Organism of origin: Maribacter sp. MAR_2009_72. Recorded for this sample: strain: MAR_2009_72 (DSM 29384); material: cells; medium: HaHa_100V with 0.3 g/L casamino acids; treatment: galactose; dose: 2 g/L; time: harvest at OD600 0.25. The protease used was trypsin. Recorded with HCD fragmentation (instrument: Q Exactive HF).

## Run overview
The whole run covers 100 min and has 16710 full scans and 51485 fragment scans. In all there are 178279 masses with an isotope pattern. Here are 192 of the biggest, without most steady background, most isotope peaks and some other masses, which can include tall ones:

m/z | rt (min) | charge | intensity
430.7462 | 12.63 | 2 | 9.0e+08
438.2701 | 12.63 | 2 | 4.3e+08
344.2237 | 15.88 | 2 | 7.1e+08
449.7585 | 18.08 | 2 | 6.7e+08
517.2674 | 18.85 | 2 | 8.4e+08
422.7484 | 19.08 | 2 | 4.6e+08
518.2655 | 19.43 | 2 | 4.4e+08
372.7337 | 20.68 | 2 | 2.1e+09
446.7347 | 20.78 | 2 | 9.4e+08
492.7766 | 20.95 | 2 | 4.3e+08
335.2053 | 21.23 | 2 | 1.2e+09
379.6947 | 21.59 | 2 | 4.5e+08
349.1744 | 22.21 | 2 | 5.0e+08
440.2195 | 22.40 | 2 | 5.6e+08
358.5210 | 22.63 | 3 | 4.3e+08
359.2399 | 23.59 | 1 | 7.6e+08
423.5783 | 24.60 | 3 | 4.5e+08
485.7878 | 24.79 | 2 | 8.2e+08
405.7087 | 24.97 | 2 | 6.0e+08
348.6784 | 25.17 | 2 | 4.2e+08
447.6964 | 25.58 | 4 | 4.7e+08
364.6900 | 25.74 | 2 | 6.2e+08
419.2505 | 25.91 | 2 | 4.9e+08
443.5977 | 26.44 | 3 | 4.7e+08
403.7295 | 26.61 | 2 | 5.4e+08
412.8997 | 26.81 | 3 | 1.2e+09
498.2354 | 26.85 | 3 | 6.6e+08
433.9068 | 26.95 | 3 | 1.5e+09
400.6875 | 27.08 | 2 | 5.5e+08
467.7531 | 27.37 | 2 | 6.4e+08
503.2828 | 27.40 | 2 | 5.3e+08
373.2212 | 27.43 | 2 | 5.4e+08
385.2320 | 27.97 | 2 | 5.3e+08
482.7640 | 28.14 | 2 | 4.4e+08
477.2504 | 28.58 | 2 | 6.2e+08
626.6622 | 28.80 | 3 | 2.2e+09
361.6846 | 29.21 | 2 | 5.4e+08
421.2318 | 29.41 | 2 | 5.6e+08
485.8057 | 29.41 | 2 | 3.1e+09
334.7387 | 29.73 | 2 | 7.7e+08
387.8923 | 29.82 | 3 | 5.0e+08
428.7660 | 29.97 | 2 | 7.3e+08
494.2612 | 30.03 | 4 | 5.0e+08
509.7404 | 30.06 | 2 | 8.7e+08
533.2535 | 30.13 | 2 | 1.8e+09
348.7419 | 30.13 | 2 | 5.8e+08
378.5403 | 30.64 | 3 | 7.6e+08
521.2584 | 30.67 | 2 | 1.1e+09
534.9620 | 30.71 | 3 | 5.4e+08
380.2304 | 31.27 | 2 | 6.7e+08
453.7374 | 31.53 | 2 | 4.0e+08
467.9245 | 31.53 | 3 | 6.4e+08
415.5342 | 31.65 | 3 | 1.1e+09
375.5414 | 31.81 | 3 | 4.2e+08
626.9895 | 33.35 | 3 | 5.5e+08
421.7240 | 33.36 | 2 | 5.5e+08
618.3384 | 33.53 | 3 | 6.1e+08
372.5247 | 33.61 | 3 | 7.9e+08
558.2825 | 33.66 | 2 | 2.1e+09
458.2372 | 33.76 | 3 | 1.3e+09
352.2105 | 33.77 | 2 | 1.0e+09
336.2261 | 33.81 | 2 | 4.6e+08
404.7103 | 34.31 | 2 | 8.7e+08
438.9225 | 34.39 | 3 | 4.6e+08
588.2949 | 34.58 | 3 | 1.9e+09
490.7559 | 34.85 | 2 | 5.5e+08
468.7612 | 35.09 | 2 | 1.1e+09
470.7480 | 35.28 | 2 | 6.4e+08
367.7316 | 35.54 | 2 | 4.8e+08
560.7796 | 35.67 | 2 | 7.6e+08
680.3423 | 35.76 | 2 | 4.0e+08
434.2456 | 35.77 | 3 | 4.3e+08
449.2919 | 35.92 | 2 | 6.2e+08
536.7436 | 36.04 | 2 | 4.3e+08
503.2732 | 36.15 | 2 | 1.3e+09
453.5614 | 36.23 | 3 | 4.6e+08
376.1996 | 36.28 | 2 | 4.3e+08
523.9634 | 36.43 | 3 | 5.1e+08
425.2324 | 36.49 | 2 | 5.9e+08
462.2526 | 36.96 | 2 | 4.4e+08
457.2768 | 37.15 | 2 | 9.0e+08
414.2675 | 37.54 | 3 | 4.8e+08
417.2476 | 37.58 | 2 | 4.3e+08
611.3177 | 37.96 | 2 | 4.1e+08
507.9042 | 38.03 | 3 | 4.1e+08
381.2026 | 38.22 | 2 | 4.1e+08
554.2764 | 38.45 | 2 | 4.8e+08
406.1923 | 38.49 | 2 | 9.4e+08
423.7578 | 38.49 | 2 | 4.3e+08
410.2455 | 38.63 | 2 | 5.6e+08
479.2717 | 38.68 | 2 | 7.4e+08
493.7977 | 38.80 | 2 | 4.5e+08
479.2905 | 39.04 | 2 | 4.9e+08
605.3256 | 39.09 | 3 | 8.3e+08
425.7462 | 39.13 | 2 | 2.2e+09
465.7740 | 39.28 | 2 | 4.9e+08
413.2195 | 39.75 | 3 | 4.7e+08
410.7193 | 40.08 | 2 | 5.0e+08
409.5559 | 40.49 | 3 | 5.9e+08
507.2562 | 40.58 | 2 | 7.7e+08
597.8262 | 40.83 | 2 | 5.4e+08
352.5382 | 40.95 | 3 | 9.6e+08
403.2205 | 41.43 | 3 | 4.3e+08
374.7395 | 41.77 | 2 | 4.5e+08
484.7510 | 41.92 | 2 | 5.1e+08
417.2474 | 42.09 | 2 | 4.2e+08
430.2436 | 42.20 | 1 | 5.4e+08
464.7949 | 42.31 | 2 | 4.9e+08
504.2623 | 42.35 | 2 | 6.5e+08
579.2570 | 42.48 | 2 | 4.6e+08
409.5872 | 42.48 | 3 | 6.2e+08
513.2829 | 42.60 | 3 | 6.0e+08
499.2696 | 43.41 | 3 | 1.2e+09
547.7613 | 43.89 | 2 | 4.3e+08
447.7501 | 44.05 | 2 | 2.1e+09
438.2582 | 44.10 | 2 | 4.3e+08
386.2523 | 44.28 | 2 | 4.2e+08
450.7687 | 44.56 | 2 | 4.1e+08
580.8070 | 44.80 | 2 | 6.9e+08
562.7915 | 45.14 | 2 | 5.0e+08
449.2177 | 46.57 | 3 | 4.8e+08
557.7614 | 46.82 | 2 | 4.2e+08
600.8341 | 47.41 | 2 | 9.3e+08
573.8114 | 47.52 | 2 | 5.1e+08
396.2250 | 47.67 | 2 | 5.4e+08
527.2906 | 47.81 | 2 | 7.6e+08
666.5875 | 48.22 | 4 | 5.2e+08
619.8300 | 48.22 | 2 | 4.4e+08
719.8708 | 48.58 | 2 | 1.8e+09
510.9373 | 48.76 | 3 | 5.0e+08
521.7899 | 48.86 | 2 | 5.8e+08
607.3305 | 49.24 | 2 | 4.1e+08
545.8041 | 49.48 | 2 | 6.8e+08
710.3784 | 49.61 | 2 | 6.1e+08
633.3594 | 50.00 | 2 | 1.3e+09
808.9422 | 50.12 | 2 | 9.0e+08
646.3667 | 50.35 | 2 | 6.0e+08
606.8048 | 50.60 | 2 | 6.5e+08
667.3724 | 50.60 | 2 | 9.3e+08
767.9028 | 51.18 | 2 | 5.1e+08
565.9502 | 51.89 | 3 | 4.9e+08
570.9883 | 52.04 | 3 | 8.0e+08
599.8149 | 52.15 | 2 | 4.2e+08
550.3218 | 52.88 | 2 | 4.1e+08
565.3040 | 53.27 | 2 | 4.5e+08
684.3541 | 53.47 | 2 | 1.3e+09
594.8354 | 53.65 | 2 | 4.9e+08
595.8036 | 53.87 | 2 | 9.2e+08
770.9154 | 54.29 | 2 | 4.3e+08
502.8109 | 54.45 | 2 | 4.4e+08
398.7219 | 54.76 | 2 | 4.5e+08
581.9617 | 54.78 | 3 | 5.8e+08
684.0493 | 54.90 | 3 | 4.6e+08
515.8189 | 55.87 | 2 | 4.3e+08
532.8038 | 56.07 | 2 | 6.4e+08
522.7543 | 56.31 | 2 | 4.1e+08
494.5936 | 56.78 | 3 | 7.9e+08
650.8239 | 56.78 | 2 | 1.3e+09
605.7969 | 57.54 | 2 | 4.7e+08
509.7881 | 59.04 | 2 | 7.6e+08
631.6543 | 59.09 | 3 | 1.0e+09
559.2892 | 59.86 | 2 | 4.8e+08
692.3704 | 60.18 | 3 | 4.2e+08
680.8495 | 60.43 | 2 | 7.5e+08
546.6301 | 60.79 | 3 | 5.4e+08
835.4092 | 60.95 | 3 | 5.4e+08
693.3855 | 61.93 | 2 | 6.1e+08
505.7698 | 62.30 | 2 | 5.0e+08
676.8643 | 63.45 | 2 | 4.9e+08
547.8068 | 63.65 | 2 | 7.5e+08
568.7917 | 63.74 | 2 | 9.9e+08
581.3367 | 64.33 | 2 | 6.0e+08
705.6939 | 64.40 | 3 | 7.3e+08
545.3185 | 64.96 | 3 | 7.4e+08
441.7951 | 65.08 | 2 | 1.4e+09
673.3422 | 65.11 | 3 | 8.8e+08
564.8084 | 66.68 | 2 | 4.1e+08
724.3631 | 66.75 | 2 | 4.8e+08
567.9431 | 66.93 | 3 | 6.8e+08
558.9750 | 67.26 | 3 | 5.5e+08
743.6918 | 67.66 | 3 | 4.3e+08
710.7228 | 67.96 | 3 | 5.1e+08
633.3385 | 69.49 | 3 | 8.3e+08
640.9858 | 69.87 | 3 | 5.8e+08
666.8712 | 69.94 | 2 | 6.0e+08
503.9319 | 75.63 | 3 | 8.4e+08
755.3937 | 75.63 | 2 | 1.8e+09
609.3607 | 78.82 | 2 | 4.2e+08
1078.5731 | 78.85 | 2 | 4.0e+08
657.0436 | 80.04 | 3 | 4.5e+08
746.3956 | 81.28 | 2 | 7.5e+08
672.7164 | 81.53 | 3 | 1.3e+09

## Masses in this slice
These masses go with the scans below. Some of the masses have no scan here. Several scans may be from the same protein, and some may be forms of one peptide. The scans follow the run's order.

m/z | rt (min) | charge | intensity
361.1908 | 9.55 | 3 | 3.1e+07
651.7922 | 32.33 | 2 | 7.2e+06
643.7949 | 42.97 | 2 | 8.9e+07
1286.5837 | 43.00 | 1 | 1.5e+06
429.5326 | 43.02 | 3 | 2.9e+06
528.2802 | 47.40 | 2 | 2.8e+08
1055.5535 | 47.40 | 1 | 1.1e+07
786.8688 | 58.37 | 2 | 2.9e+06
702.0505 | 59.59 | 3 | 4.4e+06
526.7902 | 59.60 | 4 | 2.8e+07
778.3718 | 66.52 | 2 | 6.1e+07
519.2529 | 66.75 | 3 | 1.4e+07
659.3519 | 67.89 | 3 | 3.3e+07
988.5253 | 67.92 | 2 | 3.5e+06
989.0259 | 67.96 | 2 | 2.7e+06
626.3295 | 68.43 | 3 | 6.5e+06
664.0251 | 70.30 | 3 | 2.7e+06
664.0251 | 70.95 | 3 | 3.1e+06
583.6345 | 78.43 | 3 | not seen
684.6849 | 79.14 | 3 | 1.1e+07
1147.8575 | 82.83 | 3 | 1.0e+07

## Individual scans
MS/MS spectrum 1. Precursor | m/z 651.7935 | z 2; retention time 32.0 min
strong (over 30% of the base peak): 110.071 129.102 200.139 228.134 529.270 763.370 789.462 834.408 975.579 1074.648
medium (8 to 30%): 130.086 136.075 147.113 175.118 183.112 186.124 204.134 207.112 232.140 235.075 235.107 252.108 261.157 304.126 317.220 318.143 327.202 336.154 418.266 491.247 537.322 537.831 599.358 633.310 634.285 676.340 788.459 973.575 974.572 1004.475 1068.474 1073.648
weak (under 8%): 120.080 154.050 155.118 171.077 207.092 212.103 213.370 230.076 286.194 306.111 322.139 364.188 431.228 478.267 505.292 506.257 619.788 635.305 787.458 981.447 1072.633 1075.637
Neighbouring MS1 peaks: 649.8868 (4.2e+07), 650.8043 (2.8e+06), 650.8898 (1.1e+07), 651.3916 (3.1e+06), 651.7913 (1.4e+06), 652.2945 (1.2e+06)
Top candidate: AYSM[Oxidation]ASFPAEGR - confident
From: Na(+)-translocating NADH-quinone reductase subunit F (nqrF, A0ABY0U1D3, Maribacter dokdonensis)
Ions assigned:
120.080: imm F
136.075: imm Y
175.118: y1
207.112: a2
232.140: y2
235.107: b2
304.126: b3-H2O
306.111: int. SM[Oxidation]A
322.139: b3
529.270: y5
619.788: p-CH4SO^2+
676.340: y6
763.370: y7
834.408: y8
981.447: y9
1004.475: y10-CH4SO
1068.474: y10

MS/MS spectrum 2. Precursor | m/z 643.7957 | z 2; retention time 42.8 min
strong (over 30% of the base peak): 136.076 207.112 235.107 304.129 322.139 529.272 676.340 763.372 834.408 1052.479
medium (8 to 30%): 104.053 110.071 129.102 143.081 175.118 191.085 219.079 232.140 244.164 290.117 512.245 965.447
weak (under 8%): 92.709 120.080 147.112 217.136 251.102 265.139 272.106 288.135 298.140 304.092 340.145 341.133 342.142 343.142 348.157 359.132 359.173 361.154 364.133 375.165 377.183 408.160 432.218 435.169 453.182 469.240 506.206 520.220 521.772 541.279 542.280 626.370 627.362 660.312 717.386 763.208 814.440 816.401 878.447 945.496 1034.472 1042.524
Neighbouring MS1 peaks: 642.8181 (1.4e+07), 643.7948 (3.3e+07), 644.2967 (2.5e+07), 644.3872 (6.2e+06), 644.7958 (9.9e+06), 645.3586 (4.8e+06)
Compared with scan 1, the neutral mass is about 16.00 Da lighter. Recurring here: scan 1's b2, b3, y1, y2, y5, y6, y7 and y8. Shifted by that mass: that scan's y9 to 965.447, y10 to 1052.479.
Top candidate: AYSMASFPAEGR - confident
From: Na(+)-translocating NADH-quinone reductase subunit F (nqrF, A0ABY0U1D3, Maribacter dokdonensis)
Ions assigned:
104.053: imm M
120.080: imm F
136.076: imm Y
175.118: y1
191.085: int. SM-CO
207.112: a2
219.079: int. SM
232.140: y2
235.107: b2
251.102: int. YS
272.106: int. SMA-H2O
290.117: int. SMA
298.140: int. PAE
304.129: b3-H2O
322.139: b3
432.218: y4
435.169: b4-H2O
453.182: b4
506.206: b5-H2O
512.245: y5-NH3
529.272: y5
676.340: y6
763.372: y7
816.401: y8-H2O
834.408: y8
965.447: y9
1034.472: y10-H2O
1052.479: y10

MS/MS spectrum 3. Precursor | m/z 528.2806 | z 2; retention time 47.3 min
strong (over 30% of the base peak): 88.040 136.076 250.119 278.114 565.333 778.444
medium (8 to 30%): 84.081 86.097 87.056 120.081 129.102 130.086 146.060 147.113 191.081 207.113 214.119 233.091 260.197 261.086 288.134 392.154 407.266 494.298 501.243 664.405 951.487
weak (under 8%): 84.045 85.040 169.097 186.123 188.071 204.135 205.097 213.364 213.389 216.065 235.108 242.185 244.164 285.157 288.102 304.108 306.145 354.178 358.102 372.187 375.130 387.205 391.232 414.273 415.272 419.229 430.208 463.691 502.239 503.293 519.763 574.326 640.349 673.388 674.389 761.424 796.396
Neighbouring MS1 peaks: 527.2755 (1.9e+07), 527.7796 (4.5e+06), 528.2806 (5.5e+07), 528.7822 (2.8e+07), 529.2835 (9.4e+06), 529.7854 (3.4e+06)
Top candidate: NYNVASFIK - confident
From: Na(+)-translocating NADH-quinone reductase subunit F (nqrF, A0ABY0U1D3, Maribacter dokdonensis)
Ions assigned:
84.081: imm K-NH3
86.097: imm L/I
87.056: a1
120.081: imm F
129.102: y1-H2O
130.086: y1-NH3
136.076: imm Y
147.113: y1
186.123: int. NV-CO
207.113: int. SF-CO
214.119: int. NV
235.108: int. SF
242.185: y2-H2O
250.119: a2
260.197: y2
261.086: b2-NH3
278.114: b2
285.157: int. NVA
288.134: int. ASF-H2O
306.145: int. ASF
372.187: int. NVAS
375.130: b3-NH3
392.154: b3
407.266: y3
419.229: int. ASFI
494.298: y4
519.763: p-NH3^2+
565.333: y5
664.405: y6
761.424: y7-NH3
778.444: y7

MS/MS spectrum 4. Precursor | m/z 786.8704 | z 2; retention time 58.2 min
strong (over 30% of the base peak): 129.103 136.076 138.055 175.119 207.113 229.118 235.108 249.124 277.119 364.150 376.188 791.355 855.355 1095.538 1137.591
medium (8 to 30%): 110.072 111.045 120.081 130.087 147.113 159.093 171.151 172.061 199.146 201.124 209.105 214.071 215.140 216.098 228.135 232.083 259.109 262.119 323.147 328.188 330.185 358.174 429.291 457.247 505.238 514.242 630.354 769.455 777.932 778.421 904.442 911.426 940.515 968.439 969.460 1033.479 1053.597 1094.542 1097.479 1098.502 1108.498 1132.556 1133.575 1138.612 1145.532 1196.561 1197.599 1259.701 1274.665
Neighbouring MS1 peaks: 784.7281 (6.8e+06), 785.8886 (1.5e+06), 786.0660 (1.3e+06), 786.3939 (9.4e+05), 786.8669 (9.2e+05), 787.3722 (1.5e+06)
Top candidate: EFVVEIPEDM[Oxidation]GYK via the M+1 peak - confident
From: Na(+)-translocating NADH-quinone reductase subunit F (nqrF, A0ABY0U1D3, Maribacter dokdonensis)
Ions assigned:
120.081: imm F
129.103: y1-H2O
130.087: y1-NH3
136.076: imm Y
147.113: y1
249.124: a2
259.109: b2-H2O
277.119: b2
328.188: int. VVE
358.174: b3-H2O
376.188: b3
457.247: b4-H2O
514.242: y4
791.355: y7-CH4SO
855.355: y7
904.442: y8-CH4SO
968.439: y8
1033.479: y9-CH4SO
1097.479: y9
1132.556: y10-CH4SO
1196.561: y10

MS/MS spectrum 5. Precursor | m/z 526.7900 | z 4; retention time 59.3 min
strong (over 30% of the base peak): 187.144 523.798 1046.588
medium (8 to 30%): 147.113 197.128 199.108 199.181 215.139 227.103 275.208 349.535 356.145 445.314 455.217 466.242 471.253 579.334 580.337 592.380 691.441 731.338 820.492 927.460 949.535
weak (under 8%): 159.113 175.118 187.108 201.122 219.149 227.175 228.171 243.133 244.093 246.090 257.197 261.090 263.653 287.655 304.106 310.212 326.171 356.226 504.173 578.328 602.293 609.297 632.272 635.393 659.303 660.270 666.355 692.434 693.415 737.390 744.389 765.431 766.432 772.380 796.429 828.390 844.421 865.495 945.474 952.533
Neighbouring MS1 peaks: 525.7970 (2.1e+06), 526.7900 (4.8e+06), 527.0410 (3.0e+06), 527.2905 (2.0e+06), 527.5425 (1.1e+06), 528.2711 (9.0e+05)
Top candidate: VKQDMEITIPEEVFGIKK - confident
From: Na(+)-translocating NADH-quinone reductase subunit F (nqrF, A0ABY0U1D3, Maribacter dokdonensis)
Ions assigned:
147.113: y1
187.144: int. IT-CO
197.128: int. IT-H2O
199.108: int. PE-CO
215.139: int. IT
227.103: int. PE
228.171: b2
243.133: int. EI
244.093: int. QD
257.197: y2-H2O
261.090: int. ME
275.208: y2
349.535: y9^3+
356.145: int. PEE
356.226: b3
445.314: y4
455.217: int. PEEV
471.253: b4
504.173: int. QDME
523.798: y9^2+
580.337: y10^2+
592.380: y5
602.293: b5
659.303: int. PEEVFG
691.441: y6
731.338: b6
820.492: y7
844.421: b7
927.460: b8-H2O
945.474: b8
949.535: y8
1046.588: y9

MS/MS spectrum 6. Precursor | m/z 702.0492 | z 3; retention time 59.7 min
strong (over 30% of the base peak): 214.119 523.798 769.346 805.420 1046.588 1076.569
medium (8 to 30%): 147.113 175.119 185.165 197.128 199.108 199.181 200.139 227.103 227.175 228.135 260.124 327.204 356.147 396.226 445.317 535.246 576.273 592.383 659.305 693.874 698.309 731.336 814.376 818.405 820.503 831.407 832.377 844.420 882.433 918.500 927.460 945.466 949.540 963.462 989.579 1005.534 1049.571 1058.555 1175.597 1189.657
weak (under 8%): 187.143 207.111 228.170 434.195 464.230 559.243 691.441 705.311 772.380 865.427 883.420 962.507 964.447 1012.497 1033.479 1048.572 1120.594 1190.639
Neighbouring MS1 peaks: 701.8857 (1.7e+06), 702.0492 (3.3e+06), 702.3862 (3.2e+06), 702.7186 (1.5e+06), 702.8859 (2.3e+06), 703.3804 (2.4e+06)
The same neutral mass as scan 5, at another charge and at about the same time. Shared peaks include scan 5's y1, y4, y5, y6, y7, y8, y9 and y9^2+.
Top candidate: VKQDMEITIPEEVFGIKK - confident
From: Na(+)-translocating NADH-quinone reductase subunit F (nqrF, A0ABY0U1D3, Maribacter dokdonensis)
Ions assigned:
147.113: y1
228.170: b2
356.147: int. PEE
445.317: y4
464.230: b8-H2O^2+
523.798: y9^2+
592.383: y5
659.305: int. PEEVFG
691.441: y6
731.336: b6
820.503: y7
844.420: b7
927.460: b8-H2O
945.466: b8
949.540: y8
1046.588: y9
1058.555: b9
Apparently also in the isolation window: VNIASIPSEGLFR (2+), giving y1 175.119, b2 214.119, b3 327.204, y7 805.420, y8 918.500, y9 1005.534, y10 1076.569, y11 1189.657

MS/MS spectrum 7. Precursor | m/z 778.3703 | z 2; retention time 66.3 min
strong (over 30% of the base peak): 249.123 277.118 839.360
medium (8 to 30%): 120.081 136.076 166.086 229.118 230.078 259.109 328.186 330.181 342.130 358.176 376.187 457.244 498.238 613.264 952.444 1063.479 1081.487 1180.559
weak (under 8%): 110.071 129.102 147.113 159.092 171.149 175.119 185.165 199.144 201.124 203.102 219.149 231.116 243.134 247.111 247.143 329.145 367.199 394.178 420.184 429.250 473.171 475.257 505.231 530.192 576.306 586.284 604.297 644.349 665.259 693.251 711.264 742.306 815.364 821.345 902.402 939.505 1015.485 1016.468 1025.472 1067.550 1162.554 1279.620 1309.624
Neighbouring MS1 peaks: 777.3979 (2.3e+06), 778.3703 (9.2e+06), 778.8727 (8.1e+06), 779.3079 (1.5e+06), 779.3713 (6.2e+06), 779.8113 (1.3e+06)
Top candidate: EFVVEIPEDMGYK - confident
From: Na(+)-translocating NADH-quinone reductase subunit F (nqrF, A0ABY0U1D3, Maribacter dokdonensis)
Ions assigned:
120.081: imm F
129.102: y1-H2O
136.076: imm Y
147.113: y1
171.149: int. VV-CO
199.144: int. VV
201.124: int. VE-CO
219.149: int. FV-CO
229.118: int. VE
243.134: int. EI
247.143: int. FV
249.123: a2
259.109: b2-H2O
277.118: b2
328.186: int. VVE
342.130: int. PED
358.176: b3-H2O
367.199: y3
376.187: b3
420.184: y7^2+
457.244: b4-H2O
473.171: int. PEDM
475.257: b4
498.238: y4
530.192: int. PEDMG
576.306: a5
586.284: b5-H2O
604.297: b5
613.264: y5
693.251: int. PEDMGY
742.306: y6
821.345: y7-H2O
839.360: y7
952.444: y8
1063.479: y9-H2O
1081.487: y9
1162.554: y10-H2O
1180.559: y10
1279.620: y11

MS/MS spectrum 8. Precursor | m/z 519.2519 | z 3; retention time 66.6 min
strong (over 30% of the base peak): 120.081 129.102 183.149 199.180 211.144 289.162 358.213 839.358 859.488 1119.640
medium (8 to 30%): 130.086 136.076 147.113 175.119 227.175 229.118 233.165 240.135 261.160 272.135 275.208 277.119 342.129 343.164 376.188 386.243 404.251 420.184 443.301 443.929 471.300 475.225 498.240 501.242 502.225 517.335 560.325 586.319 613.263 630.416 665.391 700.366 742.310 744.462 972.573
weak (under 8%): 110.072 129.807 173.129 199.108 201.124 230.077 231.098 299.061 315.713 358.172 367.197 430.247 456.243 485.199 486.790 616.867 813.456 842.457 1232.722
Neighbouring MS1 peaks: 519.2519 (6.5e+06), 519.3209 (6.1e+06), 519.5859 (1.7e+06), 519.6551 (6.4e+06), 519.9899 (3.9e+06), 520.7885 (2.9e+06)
The same neutral mass as scan 7, in a different charge state and at about the same time. Shared peaks include scan 7's b3, y1, y3, y4, y5, y6, y7 and y7^2+.
Top candidate: EFVVEIPEDMGYK - confident
From: Na(+)-translocating NADH-quinone reductase subunit F (nqrF, A0ABY0U1D3, Maribacter dokdonensis)
Ions assigned:
120.081: imm F
129.102: y1-H2O
130.086: y1-NH3
136.076: imm Y
147.113: y1
277.119: b2
358.172: b3-H2O
367.197: y3
376.188: b3
420.184: y7^2+
498.240: y4
613.263: y5
742.310: y6
839.358: y7

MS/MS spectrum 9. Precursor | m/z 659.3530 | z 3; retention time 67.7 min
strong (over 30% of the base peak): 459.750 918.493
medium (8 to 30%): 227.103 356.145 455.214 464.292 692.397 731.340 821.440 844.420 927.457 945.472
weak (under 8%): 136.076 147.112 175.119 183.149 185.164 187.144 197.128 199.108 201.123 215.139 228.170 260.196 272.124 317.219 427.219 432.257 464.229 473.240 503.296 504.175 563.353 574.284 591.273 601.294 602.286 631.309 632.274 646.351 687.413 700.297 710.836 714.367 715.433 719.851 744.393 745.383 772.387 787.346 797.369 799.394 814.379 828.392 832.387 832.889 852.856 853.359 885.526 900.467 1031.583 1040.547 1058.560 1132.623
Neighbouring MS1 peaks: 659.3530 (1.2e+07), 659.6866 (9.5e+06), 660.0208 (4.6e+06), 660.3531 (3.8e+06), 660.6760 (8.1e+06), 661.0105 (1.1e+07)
Compared with scan 6, the neutral mass is about 128.09 Da lighter. The peaks in common include that scan's b2, b6, b7, b8, b9 and y1. Moved by the same mass, divided by the ion's charge: that scan's y5 to 464.292 (y4 here), y6 to 563.353 (y5 here), y8 to 821.440 (y7 here), y9 to 918.493 (y8 here), y9^2+ to 459.750 (y8^2+ here).
Top candidate: VKQDMEITIPEEVFGIK - confident
From: Na(+)-translocating NADH-quinone reductase subunit F (nqrF, A0ABY0U1D3, Maribacter dokdonensis)
Ions assigned:
147.112: y1
187.144: int. IT-CO
197.128: int. IT-H2O
199.108: int. PE-CO
215.139: int. IT
227.103: int. PE
228.170: b2
260.196: y2
317.219: y3
356.145: int. PEE
455.214: int. PEEV
459.750: y8^2+
464.229: b8-H2O^2+
464.292: y4
473.240: b8^2+
504.175: int. QDME
563.353: y5
602.286: int. PEEVF
692.397: y6
731.340: b6
744.393: y13-H2O^2+
821.440: y7
844.420: b7
918.493: y8
927.457: b8-H2O
945.472: b8
1031.583: y9
1040.547: b9-H2O
1058.560: b9
1132.623: y10

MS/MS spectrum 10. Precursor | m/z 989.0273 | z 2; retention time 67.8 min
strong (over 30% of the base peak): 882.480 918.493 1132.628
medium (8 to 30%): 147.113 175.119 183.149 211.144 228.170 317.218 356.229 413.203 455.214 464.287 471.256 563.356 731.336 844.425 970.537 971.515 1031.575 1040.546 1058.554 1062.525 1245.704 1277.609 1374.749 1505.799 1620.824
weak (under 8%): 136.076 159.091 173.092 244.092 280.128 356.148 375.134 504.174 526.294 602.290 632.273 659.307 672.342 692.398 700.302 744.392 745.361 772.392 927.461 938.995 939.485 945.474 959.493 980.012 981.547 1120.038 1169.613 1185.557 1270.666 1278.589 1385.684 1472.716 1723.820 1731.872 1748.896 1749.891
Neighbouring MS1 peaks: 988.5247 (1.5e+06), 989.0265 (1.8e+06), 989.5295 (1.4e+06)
Top candidate: VKQDMEITIPEEVFGIK via the M+1 peak - confident
From: Na(+)-translocating NADH-quinone reductase subunit F (nqrF, A0ABY0U1D3, Maribacter dokdonensis)
Ions assigned:
147.113: y1
211.144: b2-NH3
228.170: b2
244.092: int. QD
317.218: y3
356.148: int. PEE
356.229: b3
375.134: int. QDM
455.214: int. PEEV
464.287: y4
471.256: b4
504.174: int. QDME
563.356: y5
602.290: b5
659.307: int. PEEVFG
692.398: y6
731.336: b6
744.392: y13-H2O^2+
844.425: b7
918.493: y8
927.461: b8-H2O
938.995: y16^2+
945.474: b8
980.012: p-NH3^2+
1031.575: y9
1040.546: b9-H2O
1058.554: b9
1132.628: y10
1245.704: y11
1374.749: y12
1505.799: y13
1620.824: y14
1748.896: y15
1749.891: y15 isotope

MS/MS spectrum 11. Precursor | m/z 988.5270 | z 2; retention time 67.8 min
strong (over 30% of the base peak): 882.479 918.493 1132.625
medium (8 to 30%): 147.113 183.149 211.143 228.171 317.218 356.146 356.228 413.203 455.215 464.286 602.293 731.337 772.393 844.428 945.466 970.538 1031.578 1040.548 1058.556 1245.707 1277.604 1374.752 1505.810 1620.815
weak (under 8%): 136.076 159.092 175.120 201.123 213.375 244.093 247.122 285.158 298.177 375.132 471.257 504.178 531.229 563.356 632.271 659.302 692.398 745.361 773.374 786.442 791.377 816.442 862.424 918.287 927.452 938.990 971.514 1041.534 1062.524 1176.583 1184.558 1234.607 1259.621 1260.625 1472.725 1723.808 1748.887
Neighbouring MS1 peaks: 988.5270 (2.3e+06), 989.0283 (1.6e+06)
The same neutral mass as scan 9, at another charge and at about the same time. The peaks in common include scan 9's y1, y3, y4, y5, y6, y8, y9 and y10.
Top candidate: VKQDMEITIPEEVFGIK - confident
From: Na(+)-translocating NADH-quinone reductase subunit F (nqrF, A0ABY0U1D3, Maribacter dokdonensis)
Ions assigned:
147.113: y1
211.143: b2-NH3
228.171: b2
244.093: int. QD
317.218: y3
356.146: int. PEE
356.228: b3
375.132: int. QDM
455.215: int. PEEV
464.286: y4
471.257: b4
504.178: int. QDME
563.356: y5
602.293: b5
659.302: int. PEEVFG
692.398: y6
731.337: b6
844.428: b7
918.493: y8
927.452: b8-H2O
938.990: y16^2+
945.466: b8
1031.578: y9
1040.548: b9-H2O
1041.534: b9-NH3
1058.556: b9
1132.625: y10
1245.707: y11
1374.752: y12
1620.815: y14
1748.887: y15

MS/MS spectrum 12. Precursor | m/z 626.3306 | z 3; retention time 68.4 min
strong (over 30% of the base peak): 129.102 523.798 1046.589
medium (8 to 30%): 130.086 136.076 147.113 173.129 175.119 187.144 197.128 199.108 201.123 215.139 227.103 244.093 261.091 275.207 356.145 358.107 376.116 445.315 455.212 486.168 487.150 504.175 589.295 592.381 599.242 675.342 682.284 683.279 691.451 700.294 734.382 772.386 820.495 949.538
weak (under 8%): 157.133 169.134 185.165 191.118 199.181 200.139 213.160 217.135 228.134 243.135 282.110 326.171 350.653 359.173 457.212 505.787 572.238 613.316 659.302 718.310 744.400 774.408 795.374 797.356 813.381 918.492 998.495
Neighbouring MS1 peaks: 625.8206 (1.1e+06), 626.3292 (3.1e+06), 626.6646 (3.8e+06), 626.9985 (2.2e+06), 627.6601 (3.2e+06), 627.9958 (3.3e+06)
Against scan 6, this peptide measures about 227.16 Da lighter. Shared peaks include that scan's y1, y4, y5, y6, y7, y8, y9 and y9^2+. Moved by the same mass: that scan's b6 to 504.175 (b4 here), b8 to 718.310 (b6 here).
Top candidate: QDMEITIPEEVFGIKK - confident
From: Na(+)-translocating NADH-quinone reductase subunit F (nqrF, A0ABY0U1D3, Maribacter dokdonensis)
Ions assigned:
129.102: y1-H2O
130.086: y1-NH3
147.113: y1
187.144: int. IT-CO
197.128: int. IT-H2O
199.108: int. PE-CO
215.139: int. IT
227.103: int. PE
243.135: int. EI
244.093: b2
261.091: int. ME
275.207: y2
356.145: int. PEE
358.107: b3-NH3
376.116: int. DME
445.315: y4
455.212: int. PEEV
486.168: b4-H2O
487.150: b4-NH3
504.175: b4
523.798: y9^2+
592.381: y5
659.302: int. PEEVFG
691.451: y6
700.294: b6-H2O
718.310: b6
813.381: b7-H2O
820.495: y7
949.538: y8
1046.589: y9

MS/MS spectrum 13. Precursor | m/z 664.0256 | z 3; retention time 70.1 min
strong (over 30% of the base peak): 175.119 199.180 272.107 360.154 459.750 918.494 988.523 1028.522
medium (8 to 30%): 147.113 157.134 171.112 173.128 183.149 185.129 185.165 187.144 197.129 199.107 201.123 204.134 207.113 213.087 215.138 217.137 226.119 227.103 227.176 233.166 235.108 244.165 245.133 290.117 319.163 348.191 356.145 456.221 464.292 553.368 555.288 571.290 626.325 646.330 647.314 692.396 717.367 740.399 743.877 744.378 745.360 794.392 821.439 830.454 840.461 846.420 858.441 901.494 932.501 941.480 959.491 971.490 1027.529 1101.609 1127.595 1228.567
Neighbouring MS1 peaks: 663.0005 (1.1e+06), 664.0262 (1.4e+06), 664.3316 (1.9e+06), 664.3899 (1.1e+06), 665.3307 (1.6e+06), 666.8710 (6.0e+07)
Compared with scan 11, the neutral mass is about 14.02 Da heavier. The peaks in common include scan 11's y1, y4, y6 and y8. Shifted by that mass: that scan's b6 to 745.360, b7 to 858.441, b8 to 959.491.
Top candidate: VKQDME[Methyl]ITIPEEVFGIK - leaning; else VKQD[Methyl]MEITIPEEVFGIK - doubtful
From: Na(+)-translocating NADH-quinone reductase subunit F (nqrF, A0ABY0U1D3, Maribacter dokdonensis), if the peptide is right
Ions assigned for the leading candidate:
147.113: y1
356.145: int. PEE
459.750: y8^2+
464.292: y4
692.396: y6
745.360: b6
821.439: y7
858.441: b7
918.494: y8
941.480: b8-H2O
959.491: b8

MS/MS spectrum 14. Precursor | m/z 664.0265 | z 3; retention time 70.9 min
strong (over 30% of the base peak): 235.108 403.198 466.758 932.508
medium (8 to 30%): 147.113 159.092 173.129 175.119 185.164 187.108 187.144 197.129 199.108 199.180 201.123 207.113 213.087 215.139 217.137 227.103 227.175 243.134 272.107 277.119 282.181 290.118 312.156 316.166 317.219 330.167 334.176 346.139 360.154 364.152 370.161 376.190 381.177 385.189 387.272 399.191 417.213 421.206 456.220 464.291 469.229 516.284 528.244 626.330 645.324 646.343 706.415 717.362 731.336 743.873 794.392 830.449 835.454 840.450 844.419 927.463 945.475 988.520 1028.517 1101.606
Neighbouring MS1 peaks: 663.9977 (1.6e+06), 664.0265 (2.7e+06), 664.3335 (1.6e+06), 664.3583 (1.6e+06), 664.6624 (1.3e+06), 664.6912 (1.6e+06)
Against scan 11, the neutral mass is about 14.02 Da heavier. The peaks in common include scan 11's b6, b7, b8, y1, y3 and y4. Moved by the same mass: that scan's y6 to 706.415, y8 to 932.508.
Top candidate: VKQDMEITIPEE[Methyl]VFGIK - fairly confident; else VKQDMEITIPE[Methyl]EVFGIK - doubtful
From: Na(+)-translocating NADH-quinone reductase subunit F (nqrF, A0ABY0U1D3, Maribacter dokdonensis)
Ions assigned for the leading candidate:
147.113: y1
282.181: y5^2+
317.219: y3
370.161: int. PEE[Methyl]
464.291: y4
466.758: y8^2+
469.229: int. PEE[Methyl]V
706.415: y6
731.336: b6
835.454: y7
844.419: b7
927.463: b8-H2O
932.508: y8
945.475: b8

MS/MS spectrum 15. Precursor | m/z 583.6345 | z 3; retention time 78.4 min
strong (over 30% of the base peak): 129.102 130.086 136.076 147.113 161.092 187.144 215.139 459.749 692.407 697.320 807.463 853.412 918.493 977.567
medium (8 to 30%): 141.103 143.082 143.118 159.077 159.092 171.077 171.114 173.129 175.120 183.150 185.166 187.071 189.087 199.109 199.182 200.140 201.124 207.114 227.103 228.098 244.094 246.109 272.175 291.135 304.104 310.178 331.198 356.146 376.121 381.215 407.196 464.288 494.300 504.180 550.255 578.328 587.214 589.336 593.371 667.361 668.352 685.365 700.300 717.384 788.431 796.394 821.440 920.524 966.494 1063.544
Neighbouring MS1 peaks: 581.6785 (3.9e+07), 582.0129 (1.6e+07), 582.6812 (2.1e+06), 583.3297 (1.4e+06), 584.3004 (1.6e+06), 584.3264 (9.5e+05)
Compared with scan 12, the neutral mass is about 128.09 Da lighter. Recurring here: that scan's b2, b4 and y1. Moved by the same mass, divided by the ion's charge: that scan's y5 to 464.288 (y4 here), y7 to 692.407 (y6 here), y8 to 821.440 (y7 here), y9 to 918.493 (y8 here), y9^2+ to 459.749 (y8^2+ here).
Top candidate: QDMEITIPEEVFGIK - fairly confident
From: Na(+)-translocating NADH-quinone reductase subunit F (nqrF, A0ABY0U1D3, Maribacter dokdonensis)
Ions assigned:
129.102: y1-H2O
130.086: y1-NH3
147.113: y1
244.094: b2
356.146: int. PEE
376.121: int. DME
459.749: y8^2+
464.288: y4
504.180: b4
692.407: y6
700.300: b6-H2O
821.440: y7
918.493: y8

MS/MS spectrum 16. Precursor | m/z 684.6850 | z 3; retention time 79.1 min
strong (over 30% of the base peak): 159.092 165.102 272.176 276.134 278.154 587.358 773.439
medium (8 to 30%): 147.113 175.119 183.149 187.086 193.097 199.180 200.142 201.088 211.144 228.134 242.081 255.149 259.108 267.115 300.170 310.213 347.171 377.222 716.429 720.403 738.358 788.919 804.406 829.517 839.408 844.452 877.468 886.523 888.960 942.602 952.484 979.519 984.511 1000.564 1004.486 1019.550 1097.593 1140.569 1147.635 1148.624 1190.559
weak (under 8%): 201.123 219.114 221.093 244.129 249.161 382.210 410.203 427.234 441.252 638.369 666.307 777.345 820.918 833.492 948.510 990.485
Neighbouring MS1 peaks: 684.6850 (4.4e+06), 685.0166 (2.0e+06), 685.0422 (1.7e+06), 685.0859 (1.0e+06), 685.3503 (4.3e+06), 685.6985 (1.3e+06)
Top candidate: FQAEWDKFNLWPLVMK - confident
From: Na(+)-translocating NADH-quinone reductase subunit F (nqrF, A0ABY0U1D3, Maribacter dokdonensis)
Ions assigned:
147.113: y1
159.092: imm W
183.149: int. PL-CO
201.088: int. AE
211.144: int. PL
228.134: int. NL
244.129: int. DK
259.108: b2-NH3
272.176: int. LW-CO
276.134: b2
278.154: y2
300.170: int. LW
310.213: int. PLV
347.171: b3
377.222: y3
441.252: int. PLVM
587.358: y5
638.369: y10^2+
773.439: y6
788.919: y12^2+
886.523: y7
888.960: y14^2+
1000.564: y8
1147.635: y9

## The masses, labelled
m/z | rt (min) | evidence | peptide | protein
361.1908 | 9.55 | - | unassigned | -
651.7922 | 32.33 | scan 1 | AYSM[Oxidation]ASFPAEGR | nqrF
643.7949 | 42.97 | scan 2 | AYSMASFPAEGR | nqrF
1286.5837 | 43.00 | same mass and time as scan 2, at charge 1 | AYSMASFPAEGR | nqrF
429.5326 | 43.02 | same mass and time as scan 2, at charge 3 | AYSMASFPAEGR | nqrF
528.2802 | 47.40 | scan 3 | NYNVASFIK | nqrF
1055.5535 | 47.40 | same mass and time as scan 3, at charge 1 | NYNVASFIK | nqrF
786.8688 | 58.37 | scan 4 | EFVVEIPEDM[Oxidation]GYK via the M+1 peak | nqrF
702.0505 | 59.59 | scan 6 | VKQDMEITIPEEVFGIKK | nqrF
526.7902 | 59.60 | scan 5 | VKQDMEITIPEEVFGIKK | nqrF
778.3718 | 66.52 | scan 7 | EFVVEIPEDMGYK | nqrF
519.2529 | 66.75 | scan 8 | EFVVEIPEDMGYK | nqrF
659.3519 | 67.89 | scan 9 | VKQDMEITIPEEVFGIK | nqrF
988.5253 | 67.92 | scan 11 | VKQDMEITIPEEVFGIK | nqrF
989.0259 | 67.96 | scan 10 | VKQDMEITIPEEVFGIK via the M+1 peak | nqrF
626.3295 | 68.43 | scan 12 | QDMEITIPEEVFGIKK | nqrF
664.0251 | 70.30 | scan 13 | VKQDME[Methyl]ITIPEEVFGIK (uncertain) | nqrF, if the peptide is right
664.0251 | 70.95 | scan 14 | VKQDMEITIPEE[Methyl]VFGIK (site uncertain) | nqrF
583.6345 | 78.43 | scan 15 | QDMEITIPEEVFGIK | nqrF
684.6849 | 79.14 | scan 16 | FQAEWDKFNLWPLVMK | nqrF
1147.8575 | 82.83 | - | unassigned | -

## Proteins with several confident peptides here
- Scans 1, 2, 3, 4, 5, 6, 7, 8, 9, 10, 11, 12, 14, 15 and 16: 8 peptides of Na(+)-translocating NADH-quinone reductase subunit F (nqrF, A0ABY0U1D3, Maribacter dokdonensis). These scans cover residues 120-137, 145-166, 200-215 and 223-234 of its 435 residues. Scan 13 may belong here too.